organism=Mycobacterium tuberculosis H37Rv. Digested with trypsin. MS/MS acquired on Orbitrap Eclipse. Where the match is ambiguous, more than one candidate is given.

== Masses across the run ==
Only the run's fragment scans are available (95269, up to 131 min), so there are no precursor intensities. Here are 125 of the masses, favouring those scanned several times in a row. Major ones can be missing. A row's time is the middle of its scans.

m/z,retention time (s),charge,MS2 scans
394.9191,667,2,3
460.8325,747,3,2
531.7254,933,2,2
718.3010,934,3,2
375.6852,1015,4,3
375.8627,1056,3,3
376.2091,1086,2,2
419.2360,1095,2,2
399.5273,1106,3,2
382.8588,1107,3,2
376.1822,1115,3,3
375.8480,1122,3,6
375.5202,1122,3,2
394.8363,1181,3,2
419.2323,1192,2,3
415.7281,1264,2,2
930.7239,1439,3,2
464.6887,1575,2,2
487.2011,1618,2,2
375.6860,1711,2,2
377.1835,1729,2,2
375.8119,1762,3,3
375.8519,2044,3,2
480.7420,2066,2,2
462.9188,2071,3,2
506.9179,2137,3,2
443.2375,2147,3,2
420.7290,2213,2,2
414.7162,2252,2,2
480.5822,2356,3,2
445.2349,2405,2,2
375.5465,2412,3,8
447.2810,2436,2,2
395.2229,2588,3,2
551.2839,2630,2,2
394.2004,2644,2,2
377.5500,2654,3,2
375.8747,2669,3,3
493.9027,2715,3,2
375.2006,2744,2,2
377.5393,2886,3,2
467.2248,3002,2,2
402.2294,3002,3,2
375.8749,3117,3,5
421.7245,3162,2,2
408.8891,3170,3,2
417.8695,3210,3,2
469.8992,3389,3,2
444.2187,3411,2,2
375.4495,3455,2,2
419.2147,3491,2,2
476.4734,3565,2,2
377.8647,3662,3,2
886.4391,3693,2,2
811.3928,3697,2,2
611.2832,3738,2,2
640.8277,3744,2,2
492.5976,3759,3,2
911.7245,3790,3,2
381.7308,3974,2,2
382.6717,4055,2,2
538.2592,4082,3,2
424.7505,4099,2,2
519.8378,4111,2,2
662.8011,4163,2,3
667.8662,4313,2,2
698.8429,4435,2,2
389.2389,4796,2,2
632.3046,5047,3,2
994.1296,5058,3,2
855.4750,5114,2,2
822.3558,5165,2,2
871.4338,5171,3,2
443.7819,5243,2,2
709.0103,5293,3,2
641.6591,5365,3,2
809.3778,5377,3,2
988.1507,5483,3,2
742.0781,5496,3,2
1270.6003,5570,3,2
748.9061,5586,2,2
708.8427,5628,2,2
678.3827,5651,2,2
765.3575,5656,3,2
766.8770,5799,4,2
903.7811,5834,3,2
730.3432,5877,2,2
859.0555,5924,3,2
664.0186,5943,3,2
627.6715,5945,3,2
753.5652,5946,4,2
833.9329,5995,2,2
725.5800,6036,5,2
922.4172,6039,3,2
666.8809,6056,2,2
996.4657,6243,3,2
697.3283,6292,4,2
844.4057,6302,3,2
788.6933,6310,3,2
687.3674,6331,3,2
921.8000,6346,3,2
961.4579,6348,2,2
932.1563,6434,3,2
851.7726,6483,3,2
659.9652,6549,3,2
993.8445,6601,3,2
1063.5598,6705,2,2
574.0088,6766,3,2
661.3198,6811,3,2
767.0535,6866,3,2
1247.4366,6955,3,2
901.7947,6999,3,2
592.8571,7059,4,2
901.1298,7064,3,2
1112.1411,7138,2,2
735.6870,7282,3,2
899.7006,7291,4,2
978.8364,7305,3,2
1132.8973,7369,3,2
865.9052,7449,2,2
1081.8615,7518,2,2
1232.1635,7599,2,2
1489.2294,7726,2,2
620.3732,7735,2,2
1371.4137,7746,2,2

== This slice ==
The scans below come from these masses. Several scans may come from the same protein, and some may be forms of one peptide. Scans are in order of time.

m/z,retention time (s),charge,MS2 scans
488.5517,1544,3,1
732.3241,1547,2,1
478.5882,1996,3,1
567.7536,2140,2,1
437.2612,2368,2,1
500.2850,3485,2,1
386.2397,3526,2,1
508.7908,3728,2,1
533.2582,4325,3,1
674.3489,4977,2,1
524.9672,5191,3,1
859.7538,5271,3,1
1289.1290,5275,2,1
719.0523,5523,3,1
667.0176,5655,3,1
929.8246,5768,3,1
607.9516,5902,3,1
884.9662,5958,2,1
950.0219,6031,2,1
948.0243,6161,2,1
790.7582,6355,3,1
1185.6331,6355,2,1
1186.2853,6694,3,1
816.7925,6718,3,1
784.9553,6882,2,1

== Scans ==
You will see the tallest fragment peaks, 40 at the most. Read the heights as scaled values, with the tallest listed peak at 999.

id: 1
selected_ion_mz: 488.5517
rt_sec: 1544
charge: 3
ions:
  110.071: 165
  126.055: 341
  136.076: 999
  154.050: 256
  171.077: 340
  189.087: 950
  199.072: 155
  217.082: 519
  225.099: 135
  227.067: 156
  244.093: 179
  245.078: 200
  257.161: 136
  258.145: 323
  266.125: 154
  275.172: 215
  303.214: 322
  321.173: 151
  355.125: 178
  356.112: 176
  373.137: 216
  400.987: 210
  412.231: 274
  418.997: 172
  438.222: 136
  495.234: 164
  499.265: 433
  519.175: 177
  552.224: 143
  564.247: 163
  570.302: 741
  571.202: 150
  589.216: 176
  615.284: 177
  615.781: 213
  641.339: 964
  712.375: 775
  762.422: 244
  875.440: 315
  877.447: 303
Suggested sequence: SEQDEYAAASHQK (0.99)
Source protein: Probable acetyl-CoA acetyltransferase (fadA4, P9WG69)
Annotation: 110.071 [immonium H], 136.076 [immonium Y], 189.087 [a2], 199.072 [b2-18], 217.082 [b2], 225.099 [int(SH)], 227.067 [int(DE-18)], 244.093 [int(QD)], 245.078 [int(DE)], 257.161 [y2-18], 258.145 [y2-17], 266.125 [int(HQ)], 275.172 [y2], 321.173 [y6^2], 355.125 [int(EQD-18)], 373.137 [int(EQD)], 412.231 [y3], 438.222 [y8^2], 499.265 [y4], 570.302 [y5], 571.202 [b5-18], 589.216 [b5], 615.284 [y11-18^2], 615.781 [y11-17^2], 641.339 [y6], 712.375 [y7], 875.440 [y8]

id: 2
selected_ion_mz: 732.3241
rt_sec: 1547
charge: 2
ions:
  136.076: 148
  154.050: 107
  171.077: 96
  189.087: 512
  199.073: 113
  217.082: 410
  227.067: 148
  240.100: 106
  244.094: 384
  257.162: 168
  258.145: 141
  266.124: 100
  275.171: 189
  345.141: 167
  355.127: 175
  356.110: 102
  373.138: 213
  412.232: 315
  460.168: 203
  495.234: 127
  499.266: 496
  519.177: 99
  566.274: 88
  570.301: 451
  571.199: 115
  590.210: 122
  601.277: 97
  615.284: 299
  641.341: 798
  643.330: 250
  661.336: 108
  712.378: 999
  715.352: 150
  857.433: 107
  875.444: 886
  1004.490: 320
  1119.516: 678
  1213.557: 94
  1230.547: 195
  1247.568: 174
The same neutral mass as scan 1, in a different charge state and at about the same time. The peaks in common include that scan's b2, y2, y3, y4, y5, y6, y7 and y8.
Suggested sequence: SEQDEYAAASHQK (0.99)
Source protein: Probable acetyl-CoA acetyltransferase (fadA4, P9WG69)
Annotation: 136.076 [immonium Y], 189.087 [a2], 199.073 [b2-18], 217.082 [b2], 244.094 [int(QD)], 257.162 [y2-18], 258.145 [y2-17], 266.124 [int(HQ)], 275.171 [y2], 345.141 [b3], 355.127 [int(EQD-18)], 373.138 [int(EQD)], 412.232 [y3], 460.168 [b4], 499.266 [y4], 570.301 [y5], 571.199 [b5-18], 615.284 [y11-18^2], 641.341 [y6], 712.378 [y7], 857.433 [y8-18], 875.444 [y8], 1004.490 [y9], 1119.516 [y10], 1230.547 [y11-17], 1247.568 [y11]

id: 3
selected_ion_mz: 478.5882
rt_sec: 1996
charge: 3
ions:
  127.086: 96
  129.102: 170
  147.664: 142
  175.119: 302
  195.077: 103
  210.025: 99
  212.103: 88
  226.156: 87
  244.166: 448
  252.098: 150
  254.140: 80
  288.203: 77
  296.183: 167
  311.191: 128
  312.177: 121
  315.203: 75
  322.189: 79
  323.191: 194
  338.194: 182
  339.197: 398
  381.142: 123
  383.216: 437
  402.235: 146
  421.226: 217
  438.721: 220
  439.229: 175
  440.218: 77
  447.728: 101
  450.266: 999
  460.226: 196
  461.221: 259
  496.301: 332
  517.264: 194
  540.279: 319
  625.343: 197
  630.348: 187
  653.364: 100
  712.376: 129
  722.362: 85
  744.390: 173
Suggested sequence: AKHGSAAGTLTTYR (0.90)
Source protein: (3R)-3-[(carboxymethyl)amino]fatty acid oxygenase/decarboxylase (Rv0097, P9WG83)
Annotation: 175.119 [y1], 421.226 [y3-18], 439.229 [y3], 540.279 [y4], 653.364 [y5]

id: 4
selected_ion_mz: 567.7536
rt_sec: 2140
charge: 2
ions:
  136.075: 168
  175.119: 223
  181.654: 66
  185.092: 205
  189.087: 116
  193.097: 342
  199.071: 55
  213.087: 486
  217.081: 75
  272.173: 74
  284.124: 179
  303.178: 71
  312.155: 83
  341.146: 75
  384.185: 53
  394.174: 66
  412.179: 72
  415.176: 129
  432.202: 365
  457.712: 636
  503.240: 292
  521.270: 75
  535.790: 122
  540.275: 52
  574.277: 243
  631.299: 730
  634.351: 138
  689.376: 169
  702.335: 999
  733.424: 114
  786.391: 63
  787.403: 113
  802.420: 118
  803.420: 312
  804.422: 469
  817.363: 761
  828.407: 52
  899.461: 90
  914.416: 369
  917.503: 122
Suggested sequence: GYPDAGAAPC[+57.0215]R (0.99)
Source protein: UDP-N-acetylenolpyruvoylglucosamine reductase (murB, P9WJL9)
Annotation: 136.075 [immonium Y], 175.119 [y1], 185.092 [int(PD-28)], 193.097 [a2], 213.087 [int(PD)], 284.124 [int(PDA)], 341.146 [int(PDAG)], 415.176 [y3-17], 432.202 [y3], 457.712 [y9^2], 503.240 [y4], 574.277 [y5], 631.299 [y6], 702.335 [y7], 817.363 [y8], 914.416 [y9]

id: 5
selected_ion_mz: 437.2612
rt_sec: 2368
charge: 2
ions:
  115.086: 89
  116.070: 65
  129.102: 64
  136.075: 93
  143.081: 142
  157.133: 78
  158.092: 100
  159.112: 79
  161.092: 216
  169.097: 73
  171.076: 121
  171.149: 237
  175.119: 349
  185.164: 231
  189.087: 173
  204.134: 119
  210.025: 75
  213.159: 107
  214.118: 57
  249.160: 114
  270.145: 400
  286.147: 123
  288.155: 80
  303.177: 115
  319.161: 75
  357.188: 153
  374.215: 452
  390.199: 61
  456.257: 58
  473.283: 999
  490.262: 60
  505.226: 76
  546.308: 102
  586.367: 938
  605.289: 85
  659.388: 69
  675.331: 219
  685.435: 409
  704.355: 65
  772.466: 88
Suggested sequence: TSVIVAGAR (0.99)
Source protein: Probable acetyl-CoA acetyltransferase (fadA4, P9WG69)
Annotation: 158.092 [y1-17], 161.092 [a2], 171.076 [b2-18], 175.119 [y1], 185.164 [int(VI-28)], 189.087 [b2], 213.159 [int(VI)], 270.145 [b3-18], 286.147 [y3-17], 288.155 [b3], 303.177 [y3], 357.188 [y4-17], 374.215 [y4], 456.257 [y5-17], 473.283 [y5], 586.367 [y6], 685.435 [y7], 772.466 [y8]

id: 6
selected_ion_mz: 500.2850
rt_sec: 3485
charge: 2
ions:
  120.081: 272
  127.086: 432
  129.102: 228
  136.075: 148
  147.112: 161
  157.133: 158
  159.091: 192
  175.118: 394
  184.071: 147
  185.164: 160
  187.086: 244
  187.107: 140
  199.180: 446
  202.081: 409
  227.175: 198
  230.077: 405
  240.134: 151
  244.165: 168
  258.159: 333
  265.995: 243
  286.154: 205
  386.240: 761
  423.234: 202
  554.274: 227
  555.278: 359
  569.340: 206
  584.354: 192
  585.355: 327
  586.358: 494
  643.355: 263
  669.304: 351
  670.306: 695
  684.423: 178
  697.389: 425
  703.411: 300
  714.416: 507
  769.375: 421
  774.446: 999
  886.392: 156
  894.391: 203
Suggested sequence: VWQSLPAAK (0.99)
Source protein: (3R)-3-[(carboxymethyl)amino]fatty acid oxygenase/decarboxylase (Rv0097, P9WG83)
Annotation: 129.102 [y1-18], 147.112 [y1], 159.091 [immonium W], 240.134 [int(PAA)], 258.159 [a2], 286.154 [b2], 386.240 [y4], 586.358 [y6], 697.389 [y7-17], 714.416 [y7]

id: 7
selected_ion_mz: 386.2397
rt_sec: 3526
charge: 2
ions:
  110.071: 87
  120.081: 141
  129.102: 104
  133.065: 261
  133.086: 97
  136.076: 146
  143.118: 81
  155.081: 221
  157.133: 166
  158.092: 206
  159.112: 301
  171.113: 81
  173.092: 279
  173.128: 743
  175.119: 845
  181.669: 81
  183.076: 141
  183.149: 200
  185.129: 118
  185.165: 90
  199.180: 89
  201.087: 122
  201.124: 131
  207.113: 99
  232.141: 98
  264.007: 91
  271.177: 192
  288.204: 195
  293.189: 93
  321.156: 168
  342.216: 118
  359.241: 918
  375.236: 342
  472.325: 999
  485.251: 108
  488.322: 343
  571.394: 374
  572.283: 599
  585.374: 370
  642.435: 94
Suggested sequence: EAVLALR (0.99)
Source protein: UDP-N-acetylenolpyruvoylglucosamine reductase (murB, P9WJL9)
Annotation: 143.118 [int(AV-28)], 157.133 [int(LA-28)], 158.092 [y1-17], 171.113 [int(AV)], 173.092 [a2], 175.119 [y1], 183.076 [b2-18], 185.129 [int(LA)], 201.087 [b2], 271.177 [y2-17], 288.204 [y2], 342.216 [y3-17], 359.241 [y3], 472.325 [y4], 571.394 [y5], 642.435 [y6]

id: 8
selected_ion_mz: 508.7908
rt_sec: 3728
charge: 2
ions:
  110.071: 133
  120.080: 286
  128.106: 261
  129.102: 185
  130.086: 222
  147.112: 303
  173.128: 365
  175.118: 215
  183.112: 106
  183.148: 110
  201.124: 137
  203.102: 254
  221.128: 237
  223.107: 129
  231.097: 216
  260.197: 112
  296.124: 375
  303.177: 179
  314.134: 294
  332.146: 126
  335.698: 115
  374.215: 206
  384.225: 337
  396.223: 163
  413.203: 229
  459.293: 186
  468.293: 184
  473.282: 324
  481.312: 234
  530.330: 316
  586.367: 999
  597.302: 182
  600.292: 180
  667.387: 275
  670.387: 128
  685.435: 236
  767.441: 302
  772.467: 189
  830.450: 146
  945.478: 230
Relative to scan 5, this peptide measures about 143.06 Da heavier. The peaks in common include that scan's y1, y3, y4, y5, y6, y7 and y8. Shifted by that mass: scan 5's b2 to 332.146 (b3 here).
Suggested sequence: [+42.0106]-TTSVIVAGAR (0.99)
Source protein: Probable acetyl-CoA acetyltransferase (fadA4, P9WG69)
Annotation: 175.118 [y1], 303.177 [y3], 314.134 [b3-18], 332.146 [b3], 374.215 [y4], 413.203 [b4-18], 473.282 [y5], 586.367 [y6], 685.435 [y7], 772.467 [y8]
Looks chimeric with: VTETFDYHAAGAIK, 3+, precursor 508.26. Ions: 147.112 [y1], 201.124 [b2], 260.197 [y2], 459.293 [y5], 530.330 [y6], 667.387 [y7], 830.450 [y8], 945.478 [y9]

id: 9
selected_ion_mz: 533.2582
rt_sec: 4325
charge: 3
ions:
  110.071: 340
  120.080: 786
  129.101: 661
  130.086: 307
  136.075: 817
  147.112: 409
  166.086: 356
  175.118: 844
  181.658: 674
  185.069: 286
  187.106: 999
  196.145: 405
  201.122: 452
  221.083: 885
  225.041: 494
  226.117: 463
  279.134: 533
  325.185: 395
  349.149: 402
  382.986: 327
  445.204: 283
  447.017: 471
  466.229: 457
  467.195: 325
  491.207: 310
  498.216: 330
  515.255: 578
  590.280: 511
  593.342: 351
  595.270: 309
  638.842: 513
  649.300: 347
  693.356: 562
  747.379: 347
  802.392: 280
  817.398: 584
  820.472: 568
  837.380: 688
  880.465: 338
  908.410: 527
Suggested sequence: EFDVVVAGGQESMTK picked at isotope +1 (0.99)
Source protein: Probable acetyl-CoA acetyltransferase (fadA4, P9WG69)
Annotation: 120.080 [immonium F], 129.101 [y1-18], 130.086 [y1-17], 147.112 [y1], 466.229 [y4], 491.207 [b4], 590.280 [b5], 595.270 [y5], 817.398 [b8], 837.380 [y8], 908.410 [y9]

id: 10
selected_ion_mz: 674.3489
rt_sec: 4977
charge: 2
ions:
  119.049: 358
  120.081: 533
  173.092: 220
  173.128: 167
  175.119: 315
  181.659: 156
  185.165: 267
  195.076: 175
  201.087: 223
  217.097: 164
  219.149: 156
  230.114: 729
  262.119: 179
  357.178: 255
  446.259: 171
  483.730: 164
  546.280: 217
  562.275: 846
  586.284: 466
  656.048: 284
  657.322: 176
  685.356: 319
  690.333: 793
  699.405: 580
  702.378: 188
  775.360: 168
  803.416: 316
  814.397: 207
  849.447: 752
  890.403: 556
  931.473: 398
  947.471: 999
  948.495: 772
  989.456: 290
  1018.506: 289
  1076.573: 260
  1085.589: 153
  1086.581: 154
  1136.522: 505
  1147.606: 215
Suggested sequence: AEAGAVFDDVVVR (0.90)
Source protein: UDP-N-acetylenolpyruvoylglucosamine reductase (murB, P9WJL9)
Annotation: 120.081 [immonium F], 173.092 [a2], 175.119 [y1], 201.087 [b2], 685.356 [y6-17], 702.378 [y6], 849.447 [y7], 1076.573 [y10], 1147.606 [y11]

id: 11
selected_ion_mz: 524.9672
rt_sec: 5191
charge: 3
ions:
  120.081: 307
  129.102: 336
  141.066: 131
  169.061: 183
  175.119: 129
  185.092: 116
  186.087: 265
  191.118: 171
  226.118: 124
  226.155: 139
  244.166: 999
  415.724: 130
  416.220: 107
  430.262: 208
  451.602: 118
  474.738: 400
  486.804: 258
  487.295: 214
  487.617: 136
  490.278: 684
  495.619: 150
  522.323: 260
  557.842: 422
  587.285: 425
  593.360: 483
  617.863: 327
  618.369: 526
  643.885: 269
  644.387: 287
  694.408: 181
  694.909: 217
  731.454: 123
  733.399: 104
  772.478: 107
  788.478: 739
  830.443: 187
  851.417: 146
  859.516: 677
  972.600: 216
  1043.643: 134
Suggested sequence: ANTTAAALAGLKPAFR (0.99)
Source protein: Probable acetyl-CoA acetyltransferase (fadA4, P9WG69)
Annotation: 120.081 [immonium F], 169.061 [b2-17], 175.119 [y1], 186.087 [b2], 226.155 [int(KP)], 430.262 [y8^2], 486.804 [y9^2], 490.278 [y4], 522.323 [y10^2], 557.842 [y11^2], 593.360 [y12^2], 618.369 [y5], 643.885 [y13^2], 644.387 [y13^2 13C], 694.408 [y14^2], 694.909 [y14^2 13C], 731.454 [y6], 788.478 [y7], 859.516 [y8], 972.600 [y9], 1043.643 [y10]

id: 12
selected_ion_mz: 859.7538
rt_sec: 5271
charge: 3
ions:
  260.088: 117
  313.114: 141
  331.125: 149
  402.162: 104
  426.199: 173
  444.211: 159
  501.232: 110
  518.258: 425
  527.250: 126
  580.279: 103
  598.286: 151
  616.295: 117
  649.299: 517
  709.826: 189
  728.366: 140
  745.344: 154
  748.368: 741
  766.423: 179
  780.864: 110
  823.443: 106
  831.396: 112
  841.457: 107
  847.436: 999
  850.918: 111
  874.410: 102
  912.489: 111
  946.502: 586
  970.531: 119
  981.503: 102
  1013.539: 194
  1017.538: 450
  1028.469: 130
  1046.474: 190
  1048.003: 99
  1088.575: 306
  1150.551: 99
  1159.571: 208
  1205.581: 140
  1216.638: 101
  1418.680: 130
Suggested sequence: GDGTITAGSASQISDGAAAVVVMNQEK (0.99)
Source protein: Probable acetyl-CoA acetyltransferase (fadA4, P9WG69)
Annotation: 260.088 [int(SDG)], 313.114 [b4-18], 331.125 [b4], 426.199 [b5-18], 444.211 [b5], 501.232 [y4-17], 518.258 [y4], 527.250 [b6-18], 598.286 [b7-18], 616.295 [b7], 649.299 [y5], 748.368 [y6], 831.396 [b10], 847.436 [y7], 946.502 [y8], 1017.538 [y9], 1028.469 [b12-18], 1046.474 [b12], 1088.575 [y10], 1159.571 [b13], 1216.638 [y12], 1418.680 [y14]

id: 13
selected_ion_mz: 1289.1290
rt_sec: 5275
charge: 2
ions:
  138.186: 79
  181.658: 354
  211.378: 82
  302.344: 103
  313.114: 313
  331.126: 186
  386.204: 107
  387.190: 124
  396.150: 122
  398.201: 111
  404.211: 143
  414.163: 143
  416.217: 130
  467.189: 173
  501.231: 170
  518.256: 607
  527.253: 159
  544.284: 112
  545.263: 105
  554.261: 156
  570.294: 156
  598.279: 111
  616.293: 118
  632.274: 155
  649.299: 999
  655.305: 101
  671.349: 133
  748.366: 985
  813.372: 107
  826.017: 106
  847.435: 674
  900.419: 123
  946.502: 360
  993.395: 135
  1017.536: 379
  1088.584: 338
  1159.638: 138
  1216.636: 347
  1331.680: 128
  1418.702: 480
The same neutral mass as scan 12, in a different charge state and at about the same time. Shared peaks include scan 12's y5, y6, y7, y8, y9, y10, y12 and y14.
Suggested sequence: GDGTITAGSASQISDGAAAVVVMNQEK (0.99)
Source protein: Probable acetyl-CoA acetyltransferase (fadA4, P9WG69)
Annotation: 313.114 [b4-18], 331.126 [b4], 386.204 [y3-18], 387.190 [y3-17], 404.211 [y3], 416.217 [int(SQIS)], 501.231 [y4-17], 518.256 [y4], 527.253 [b6-18], 545.263 [b6], 598.279 [b7-18], 616.293 [b7], 632.274 [y5-17], 649.299 [y5], 655.305 [b8-18], 748.366 [y6], 813.372 [b10-18], 847.435 [y7], 946.502 [y8], 1017.536 [y9], 1088.584 [y10], 1216.636 [y12], 1418.702 [y14]

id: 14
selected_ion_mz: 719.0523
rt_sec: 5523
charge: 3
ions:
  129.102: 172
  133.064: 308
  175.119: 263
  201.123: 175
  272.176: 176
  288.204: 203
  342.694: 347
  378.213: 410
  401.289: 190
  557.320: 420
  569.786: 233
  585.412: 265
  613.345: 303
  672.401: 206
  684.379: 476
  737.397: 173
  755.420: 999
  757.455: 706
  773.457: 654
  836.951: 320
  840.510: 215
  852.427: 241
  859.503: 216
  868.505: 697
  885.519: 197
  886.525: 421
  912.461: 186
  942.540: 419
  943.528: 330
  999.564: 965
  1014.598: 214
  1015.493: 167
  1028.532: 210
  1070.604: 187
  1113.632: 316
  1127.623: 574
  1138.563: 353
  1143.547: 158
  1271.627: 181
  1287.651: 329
Suggested sequence: RGSGVGVAALC[+57.0215]GAGGQGDALILR (0.99)
Source protein: Probable acetyl-CoA acetyltransferase (fadA4, P9WG69)
Annotation: 175.119 [y1], 288.204 [y2], 342.694 [b8^2], 378.213 [b9^2], 401.289 [y3], 585.412 [y5], 613.345 [b7], 684.379 [b8], 755.420 [b9], 757.455 [y7], 840.510 [a10], 868.505 [b10], 885.519 [y8], 942.540 [y9], 999.564 [y10], 1028.532 [b11], 1070.604 [y11], 1127.623 [y12], 1287.651 [y13]

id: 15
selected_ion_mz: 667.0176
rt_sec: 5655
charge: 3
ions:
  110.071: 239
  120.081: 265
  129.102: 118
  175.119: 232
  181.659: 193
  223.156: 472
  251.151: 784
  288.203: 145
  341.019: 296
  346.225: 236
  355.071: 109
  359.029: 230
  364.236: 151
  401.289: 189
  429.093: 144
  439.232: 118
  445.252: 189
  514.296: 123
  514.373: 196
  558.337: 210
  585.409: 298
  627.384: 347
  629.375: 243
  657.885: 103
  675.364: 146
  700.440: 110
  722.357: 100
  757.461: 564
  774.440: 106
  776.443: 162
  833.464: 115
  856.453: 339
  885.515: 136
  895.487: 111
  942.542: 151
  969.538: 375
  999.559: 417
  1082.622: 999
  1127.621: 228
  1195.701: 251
Relative to scan 14, this peptide measures about 156.10 Da lighter. Recurring here: that scan's y2, y3, y5, y7, y8, y9, y10 and y12.
Suggested sequence: GSGVGVAALC[+57.0215]GAGGQGDALILR (0.99)
Source protein: Probable acetyl-CoA acetyltransferase (fadA4, P9WG69)
Annotation: 175.119 [y1], 288.203 [y2], 401.289 [y3], 439.232 [b6-18], 514.373 [y4], 585.409 [y5], 700.440 [y6], 757.461 [y7], 885.515 [y8], 942.542 [y9], 999.559 [y10], 1127.621 [y12]
Looks chimeric with: HLLINDLPIER, 2+, precursor 666.89. Ions: 251.151 [b2], 364.236 [b3], 627.384 [y5], 856.453 [y7], 969.538 [y8], 1082.622 [y9], 1195.701 [y10]

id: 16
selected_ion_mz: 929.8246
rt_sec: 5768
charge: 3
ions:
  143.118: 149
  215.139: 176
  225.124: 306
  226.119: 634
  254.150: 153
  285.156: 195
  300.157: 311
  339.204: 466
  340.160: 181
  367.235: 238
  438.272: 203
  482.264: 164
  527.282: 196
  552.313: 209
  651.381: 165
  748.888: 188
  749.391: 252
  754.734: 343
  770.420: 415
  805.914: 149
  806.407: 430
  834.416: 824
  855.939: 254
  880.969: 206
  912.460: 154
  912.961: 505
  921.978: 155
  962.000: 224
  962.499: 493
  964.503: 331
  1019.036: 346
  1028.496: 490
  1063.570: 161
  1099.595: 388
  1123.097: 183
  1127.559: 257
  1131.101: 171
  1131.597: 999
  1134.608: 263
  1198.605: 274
Suggested sequence: ELGLNPQIVNVNGGAIAVGHPLGM[+15.9949]SGTR (0.90)
Source protein: Probable acetyl-CoA acetyltransferase (fadA4, P9WG69)
Annotation: 215.139 [a2], 225.124 [b2-18], 285.156 [int(GLN)], 300.157 [b3], 339.204 [int(PQI)], 340.160 [int(NPQ)], 438.272 [int(PQIV)], 527.282 [b5], 552.313 [int(PQIVN)], 651.381 [int(PQIVNV)], 748.888 [y16^2], 749.391 [y16^2 13C], 770.420 [y8-64], 805.914 [y17^2], 834.416 [y8], 912.460 [y19^2], 962.000 [y20^2], 962.499 [y20^2 13C], 964.503 [y10-64], 1028.496 [y10], 1063.570 [y11-64], 1127.559 [y11], 1131.101 [y23^2], 1134.608 [y12-64], 1198.605 [y12]

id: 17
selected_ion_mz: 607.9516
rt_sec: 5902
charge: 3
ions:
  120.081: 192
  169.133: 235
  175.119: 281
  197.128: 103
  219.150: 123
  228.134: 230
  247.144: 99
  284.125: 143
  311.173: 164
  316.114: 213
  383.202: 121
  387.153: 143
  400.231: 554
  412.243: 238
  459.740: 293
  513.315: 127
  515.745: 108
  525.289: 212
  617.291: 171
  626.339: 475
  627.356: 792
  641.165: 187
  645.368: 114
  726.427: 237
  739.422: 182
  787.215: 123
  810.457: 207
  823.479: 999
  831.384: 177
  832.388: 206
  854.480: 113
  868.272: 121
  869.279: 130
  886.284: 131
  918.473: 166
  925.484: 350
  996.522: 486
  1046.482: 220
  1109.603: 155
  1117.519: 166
Suggested sequence: DGVFADEVIPVNIPQR with an iron(III) ion in place of three protons (+52.911 Da); the site is not settled (0.90)
Source protein: Probable acetyl-CoA acetyltransferase (fadA4, P9WG69)
Annotation: 120.081 [immonium F], 169.133 [int(PV-28)], 175.119 [y1], 197.128 [int(PV)], 219.150 [int(VF-28)], 228.134 [int(NI)], 247.144 [int(VF)], 311.173 [int(PVN)], 383.202 [y3-17], 400.231 [y3], 412.243 [y7^2], 513.315 [y4], 627.356 [y5], 726.427 [y6], 787.215 [b7], 823.479 [y7], 868.272 [b8-18], 869.279 [b8-18 13C], 886.284 [b8]

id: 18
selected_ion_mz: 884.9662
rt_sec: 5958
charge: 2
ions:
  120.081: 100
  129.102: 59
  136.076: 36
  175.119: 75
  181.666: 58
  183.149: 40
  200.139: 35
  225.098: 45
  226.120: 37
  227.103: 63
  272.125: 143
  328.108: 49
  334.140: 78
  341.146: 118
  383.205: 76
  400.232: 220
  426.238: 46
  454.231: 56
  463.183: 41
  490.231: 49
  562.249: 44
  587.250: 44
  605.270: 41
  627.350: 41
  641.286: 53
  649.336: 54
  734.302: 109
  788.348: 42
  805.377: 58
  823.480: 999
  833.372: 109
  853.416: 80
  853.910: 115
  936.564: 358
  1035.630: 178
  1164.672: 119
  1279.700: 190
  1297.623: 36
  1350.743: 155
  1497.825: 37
Relative to scan 17, this peptide measures about 52.92 Da lighter. The peaks in common include that scan's y1, y3, y5 and y7. Moved by the same mass: scan 17's b7 to 734.302, b8 to 833.372.
Suggested sequence: DGVFADEVIPVNIPQR (0.99)
Source protein: Probable acetyl-CoA acetyltransferase (fadA4, P9WG69)
Annotation: 120.081 [immonium F], 175.119 [y1], 226.120 [int(PQ)], 272.125 [b3], 334.140 [int(FAD)], 383.205 [y3-17], 400.232 [y3], 463.183 [int(FADE)], 490.231 [b5], 587.250 [b6-18], 627.350 [y5], 734.302 [b7], 805.377 [a8], 823.480 [y7], 833.372 [b8], 936.564 [y8], 1035.630 [y9], 1164.672 [y10], 1279.700 [y11], 1350.743 [y12], 1497.825 [y13]

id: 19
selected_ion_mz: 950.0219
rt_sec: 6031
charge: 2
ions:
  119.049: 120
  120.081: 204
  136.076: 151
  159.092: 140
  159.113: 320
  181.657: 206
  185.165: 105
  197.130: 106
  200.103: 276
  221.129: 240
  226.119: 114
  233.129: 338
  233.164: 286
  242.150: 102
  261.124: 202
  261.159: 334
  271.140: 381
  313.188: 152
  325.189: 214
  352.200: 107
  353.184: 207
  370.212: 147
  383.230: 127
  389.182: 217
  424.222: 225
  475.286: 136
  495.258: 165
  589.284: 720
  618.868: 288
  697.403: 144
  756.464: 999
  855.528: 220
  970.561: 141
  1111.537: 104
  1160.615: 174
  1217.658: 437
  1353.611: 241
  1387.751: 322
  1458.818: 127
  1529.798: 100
Suggested sequence: QAAVAAGIGW[+3.9949]DVPALTINK (0.90)
Source protein: Probable acetyl-CoA acetyltransferase (fadA4, P9WG69)
Annotation: 159.092 [immonium W], 197.130 [int(VP)], 200.103 [b2], 242.150 [int(AAV)], 261.159 [y2], 271.140 [b3], 313.188 [int(AAVA)], 352.200 [b4-18], 353.184 [b4-17], 370.212 [b4], 383.230 [int(PALT)], 424.222 [b5-17], 475.286 [y4], 495.258 [b6-17], 756.464 [y7], 855.528 [y8], 970.561 [y9], 1160.615 [y10], 1217.658 [y11], 1387.751 [y13], 1458.818 [y14]

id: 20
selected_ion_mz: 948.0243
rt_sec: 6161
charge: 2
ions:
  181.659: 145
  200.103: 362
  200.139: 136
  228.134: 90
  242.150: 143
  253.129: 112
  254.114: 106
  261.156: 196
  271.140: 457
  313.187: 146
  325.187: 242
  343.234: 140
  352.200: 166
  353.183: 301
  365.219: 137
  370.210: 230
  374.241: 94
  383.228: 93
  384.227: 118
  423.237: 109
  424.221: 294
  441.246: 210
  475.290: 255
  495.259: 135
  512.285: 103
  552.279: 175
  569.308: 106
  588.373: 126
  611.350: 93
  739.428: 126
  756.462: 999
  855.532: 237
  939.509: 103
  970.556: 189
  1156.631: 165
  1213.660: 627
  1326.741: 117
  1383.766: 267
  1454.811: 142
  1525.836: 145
Relative to scan 19, the neutral mass is about 4.00 Da lighter. The peaks in common include scan 19's b2, b3, b4, y2, y4, y7, y8 and y9. Moved by the same mass: that scan's y10 to 1156.631, y11 to 1213.660, y13 to 1383.766, y14 to 1454.811.
Suggested sequence: QAAVAAGIGWDVPALTINK (0.99)
Source protein: Probable acetyl-CoA acetyltransferase (fadA4, P9WG69)
Annotation: 200.103 [b2], 200.139 [int(IN-28)], 228.134 [int(IN)], 242.150 [int(AAV)], 253.129 [b3-18], 254.114 [b3-17], 261.156 [y2], 271.140 [b3], 313.187 [int(AAVA)], 352.200 [b4-18], 353.183 [b4-17], 370.210 [b4], 374.241 [y3], 383.228 [int(PALT)], 423.237 [b5-18], 424.221 [b5-17], 441.246 [b5], 475.290 [y4], 495.259 [b6-17], 512.285 [b6], 552.279 [b7-17], 569.308 [b7], 588.373 [y5], 739.428 [y7-17], 756.462 [y7], 855.532 [y8], 939.509 [parent-17^2], 970.556 [y9], 1156.631 [y10], 1213.660 [y11], 1326.741 [y12], 1383.766 [y13], 1454.811 [y14], 1525.836 [y15]

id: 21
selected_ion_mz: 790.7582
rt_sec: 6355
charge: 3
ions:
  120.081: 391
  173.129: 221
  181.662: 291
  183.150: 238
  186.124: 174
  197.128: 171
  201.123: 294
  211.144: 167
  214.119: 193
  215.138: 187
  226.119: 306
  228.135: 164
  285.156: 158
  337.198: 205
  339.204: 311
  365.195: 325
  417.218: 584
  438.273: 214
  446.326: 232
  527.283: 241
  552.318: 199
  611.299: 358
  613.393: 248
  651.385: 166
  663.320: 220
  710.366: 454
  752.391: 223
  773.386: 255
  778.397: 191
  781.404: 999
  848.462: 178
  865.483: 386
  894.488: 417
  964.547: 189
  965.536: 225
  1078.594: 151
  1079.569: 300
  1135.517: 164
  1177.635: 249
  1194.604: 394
Against scan 16, the neutral mass is about 417.20 Da lighter. The peaks in common include scan 16's b5. Moved by the same mass: scan 16's y8 to 417.218 (y4 here), y10 to 611.299 (y6 here), y11 to 710.366 (y7 here), y12 to 781.404 (y8 here).
Suggested sequence: ELGLNPQIVNVNGGAIAVGHPLGM (0.99)
Source protein: Probable acetyl-CoA acetyltransferase (fadA4, P9WG69)
Annotation: 183.150 [int(PL-28)], 186.124 [int(VN-28)], 211.144 [int(PL)], 214.119 [int(VN)], 215.138 [a2], 226.119 [int(PQ)], 228.135 [int(LN)], 285.156 [int(GLN)], 339.204 [int(PQI)], 365.195 [int(AVGH)], 417.218 [y4], 438.273 [int(PQIV)], 527.283 [b5], 552.318 [int(PQIVN)], 611.299 [y6], 651.385 [int(PQIVNV)], 710.366 [y7], 752.391 [b7], 781.404 [y8], 865.483 [b8], 894.488 [y9], 964.547 [b9], 1078.594 [b10], 1079.569 [y12]

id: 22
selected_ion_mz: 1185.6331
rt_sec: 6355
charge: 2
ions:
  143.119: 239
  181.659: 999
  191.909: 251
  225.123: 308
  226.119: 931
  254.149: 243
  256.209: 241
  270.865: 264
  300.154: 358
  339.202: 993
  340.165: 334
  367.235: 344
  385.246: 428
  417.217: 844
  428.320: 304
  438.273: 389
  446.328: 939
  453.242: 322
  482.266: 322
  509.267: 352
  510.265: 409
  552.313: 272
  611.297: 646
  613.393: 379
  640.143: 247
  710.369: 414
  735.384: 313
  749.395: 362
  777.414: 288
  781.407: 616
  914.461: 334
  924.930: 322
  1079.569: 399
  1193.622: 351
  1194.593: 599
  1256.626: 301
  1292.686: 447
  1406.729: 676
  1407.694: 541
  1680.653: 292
Same neutral mass as scan 21, at another charge and at about the same time. The peaks in common include scan 21's y4, y6, y7, y8 and y12.
Suggested sequence: ELGLNPQIVNVNGGAIAVGHPLGM (0.90)
Source protein: Probable acetyl-CoA acetyltransferase (fadA4, P9WG69)
Annotation: 225.123 [b2-18], 300.154 [b3], 339.202 [int(PQI)], 340.165 [int(NPQ)], 417.217 [y4], 438.273 [int(PQIV)], 509.267 [b5-18], 510.265 [b5-17], 552.313 [int(PQIVN)], 611.297 [y6], 710.369 [y7], 735.384 [b7-17], 781.407 [y8], 1079.569 [y12], 1193.622 [y13], 1292.686 [y14], 1406.729 [y15]

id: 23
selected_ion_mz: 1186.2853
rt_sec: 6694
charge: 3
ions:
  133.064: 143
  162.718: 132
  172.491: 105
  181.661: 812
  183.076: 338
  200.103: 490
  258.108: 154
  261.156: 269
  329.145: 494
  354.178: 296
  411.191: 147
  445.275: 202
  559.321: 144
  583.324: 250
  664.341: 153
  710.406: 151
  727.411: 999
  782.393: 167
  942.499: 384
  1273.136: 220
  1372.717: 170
Suggested sequence: AQELGLTWLAEIGAHGVVAGPDSTLQSQPANAINK (0.60); alternatively something unlisted (0.40)
Source protein: Probable acetyl-CoA acetyltransferase (fadA4, P9WG69), if the peptide is right
Annotation: 183.076 [b2-17], 200.103 [b2], 258.108 [int(QE)], 261.156 [y2], 329.145 [b3], 354.178 [int(PANA)], 445.275 [y4], 559.321 [y5], 583.324 [y11-18^2], 727.411 [y7], 942.499 [y9]

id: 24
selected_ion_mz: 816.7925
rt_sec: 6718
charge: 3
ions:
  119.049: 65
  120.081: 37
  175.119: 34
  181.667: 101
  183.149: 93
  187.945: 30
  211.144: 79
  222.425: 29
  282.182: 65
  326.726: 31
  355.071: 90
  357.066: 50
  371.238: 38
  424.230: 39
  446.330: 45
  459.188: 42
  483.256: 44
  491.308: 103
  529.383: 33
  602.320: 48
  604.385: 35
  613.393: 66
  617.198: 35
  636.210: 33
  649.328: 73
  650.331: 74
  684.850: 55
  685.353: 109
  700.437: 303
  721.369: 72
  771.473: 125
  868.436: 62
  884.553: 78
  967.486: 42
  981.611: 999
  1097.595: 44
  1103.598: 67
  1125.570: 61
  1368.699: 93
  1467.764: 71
Suggested sequence: SGVGSLFAGAHIAEAVPLAPLTTLR (0.90)
Source protein: UDP-N-acetylenolpyruvoylglucosamine reductase (murB, P9WJL9)
Annotation: 120.081 [immonium F], 175.119 [y1], 183.149 [int(PL-28)], 211.144 [int(PL)], 282.182 [int(PLA)], 371.238 [y3-18], 483.256 [b6-18], 491.308 [y9^2], 649.328 [b14^2], 684.850 [b15^2], 700.437 [y6], 771.473 [y7], 884.553 [y8], 981.611 [y9], 1368.699 [b15], 1467.764 [b16]

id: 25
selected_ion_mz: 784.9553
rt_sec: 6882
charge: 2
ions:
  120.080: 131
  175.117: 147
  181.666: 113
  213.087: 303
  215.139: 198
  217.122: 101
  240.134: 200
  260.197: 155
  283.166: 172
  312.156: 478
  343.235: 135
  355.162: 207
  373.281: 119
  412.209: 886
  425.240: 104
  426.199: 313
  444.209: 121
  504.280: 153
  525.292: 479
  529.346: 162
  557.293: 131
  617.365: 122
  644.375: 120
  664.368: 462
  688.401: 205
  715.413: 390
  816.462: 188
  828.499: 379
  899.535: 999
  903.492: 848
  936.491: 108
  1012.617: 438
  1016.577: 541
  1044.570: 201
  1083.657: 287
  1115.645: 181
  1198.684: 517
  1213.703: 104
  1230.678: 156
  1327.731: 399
Suggested sequence: LSGIDAIALADQLIR (0.99)
Source protein: Probable acetyl-CoA acetyltransferase (fadA4, P9WG69)
Annotation: 175.117 [y1], 240.134 [b3-18], 529.346 [y4], 557.293 [b6], 644.375 [y5], 715.413 [y6], 828.499 [y7], 899.535 [y8], 1012.617 [y9], 1083.657 [y10], 1198.684 [y11]

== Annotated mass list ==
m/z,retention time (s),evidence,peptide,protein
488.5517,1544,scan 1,SEQDEYAAASHQK,fadA4
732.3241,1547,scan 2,SEQDEYAAASHQK,fadA4
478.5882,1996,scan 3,AKHGSAAGTLTTYR,Rv0097
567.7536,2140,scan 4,GYPDAGAAPC[+57.0215]R,murB
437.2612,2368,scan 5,TSVIVAGAR,fadA4
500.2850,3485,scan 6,VWQSLPAAK,Rv0097
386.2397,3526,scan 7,EAVLALR,murB
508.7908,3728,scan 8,[+42.0106]-TTSVIVAGAR,fadA4
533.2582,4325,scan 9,EFDVVVAGGQESMTK picked at isotope +1,fadA4
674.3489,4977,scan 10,AEAGAVFDDVVVR,murB
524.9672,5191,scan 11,ANTTAAALAGLKPAFR,fadA4
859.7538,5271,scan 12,GDGTITAGSASQISDGAAAVVVMNQEK,fadA4
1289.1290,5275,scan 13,GDGTITAGSASQISDGAAAVVVMNQEK,fadA4
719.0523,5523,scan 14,RGSGVGVAALC[+57.0215]GAGGQGDALILR,fadA4
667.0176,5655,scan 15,GSGVGVAALC[+57.0215]GAGGQGDALILR,fadA4
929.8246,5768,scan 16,ELGLNPQIVNVNGGAIAVGHPLGM[+15.9949]SGTR,fadA4
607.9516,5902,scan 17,"DGVFADEVIPVNIPQR plus an iron(III) ion in place of three protons (+52.911 Da), site not determined",fadA4
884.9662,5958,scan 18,DGVFADEVIPVNIPQR,fadA4
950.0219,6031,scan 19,QAAVAAGIGW[+3.9949]DVPALTINK,fadA4
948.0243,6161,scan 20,QAAVAAGIGWDVPALTINK,fadA4
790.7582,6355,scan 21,ELGLNPQIVNVNGGAIAVGHPLGM,fadA4
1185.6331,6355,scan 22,ELGLNPQIVNVNGGAIAVGHPLGM,fadA4
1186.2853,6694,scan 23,AQELGLTWLAEIGAHGVVAGPDSTLQSQPANAINK (uncertain),"fadA4, if the peptide is right"
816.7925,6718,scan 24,SGVGSLFAGAHIAEAVPLAPLTTLR,murB
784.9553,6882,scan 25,LSGIDAIALADQLIR,fadA4

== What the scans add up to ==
- Scans 1, 2, 5, 8, 9, 11, 12, 13, 14, 15, 16, 17, 18, 19, 20, 21, 22 and 25: 13 peptides of Probable acetyl-CoA acetyltransferase (fadA4, P9WG69). These scans cover residues 2-11, 68-86, 89-103, 106-120, 173-185, 192-207, 222-264, 330-357 and 369-391 of its 393 residues. Scan 23 may belong here too.
- Scans 3 and 6: 2 peptides of (3R)-3-[(carboxymethyl)amino]fatty acid oxygenase/decarboxylase (Rv0097, P9WG83). These scans cover residues 132-140 and 262-275 of its 289 residues.
- Scans 4, 7, 10 and 24: 4 peptides of UDP-N-acetylenolpyruvoylglucosamine reductase (murB, P9WJL9). These scans cover residues 4-28, 100-112, 232-238 and 309-319 of its 369 residues.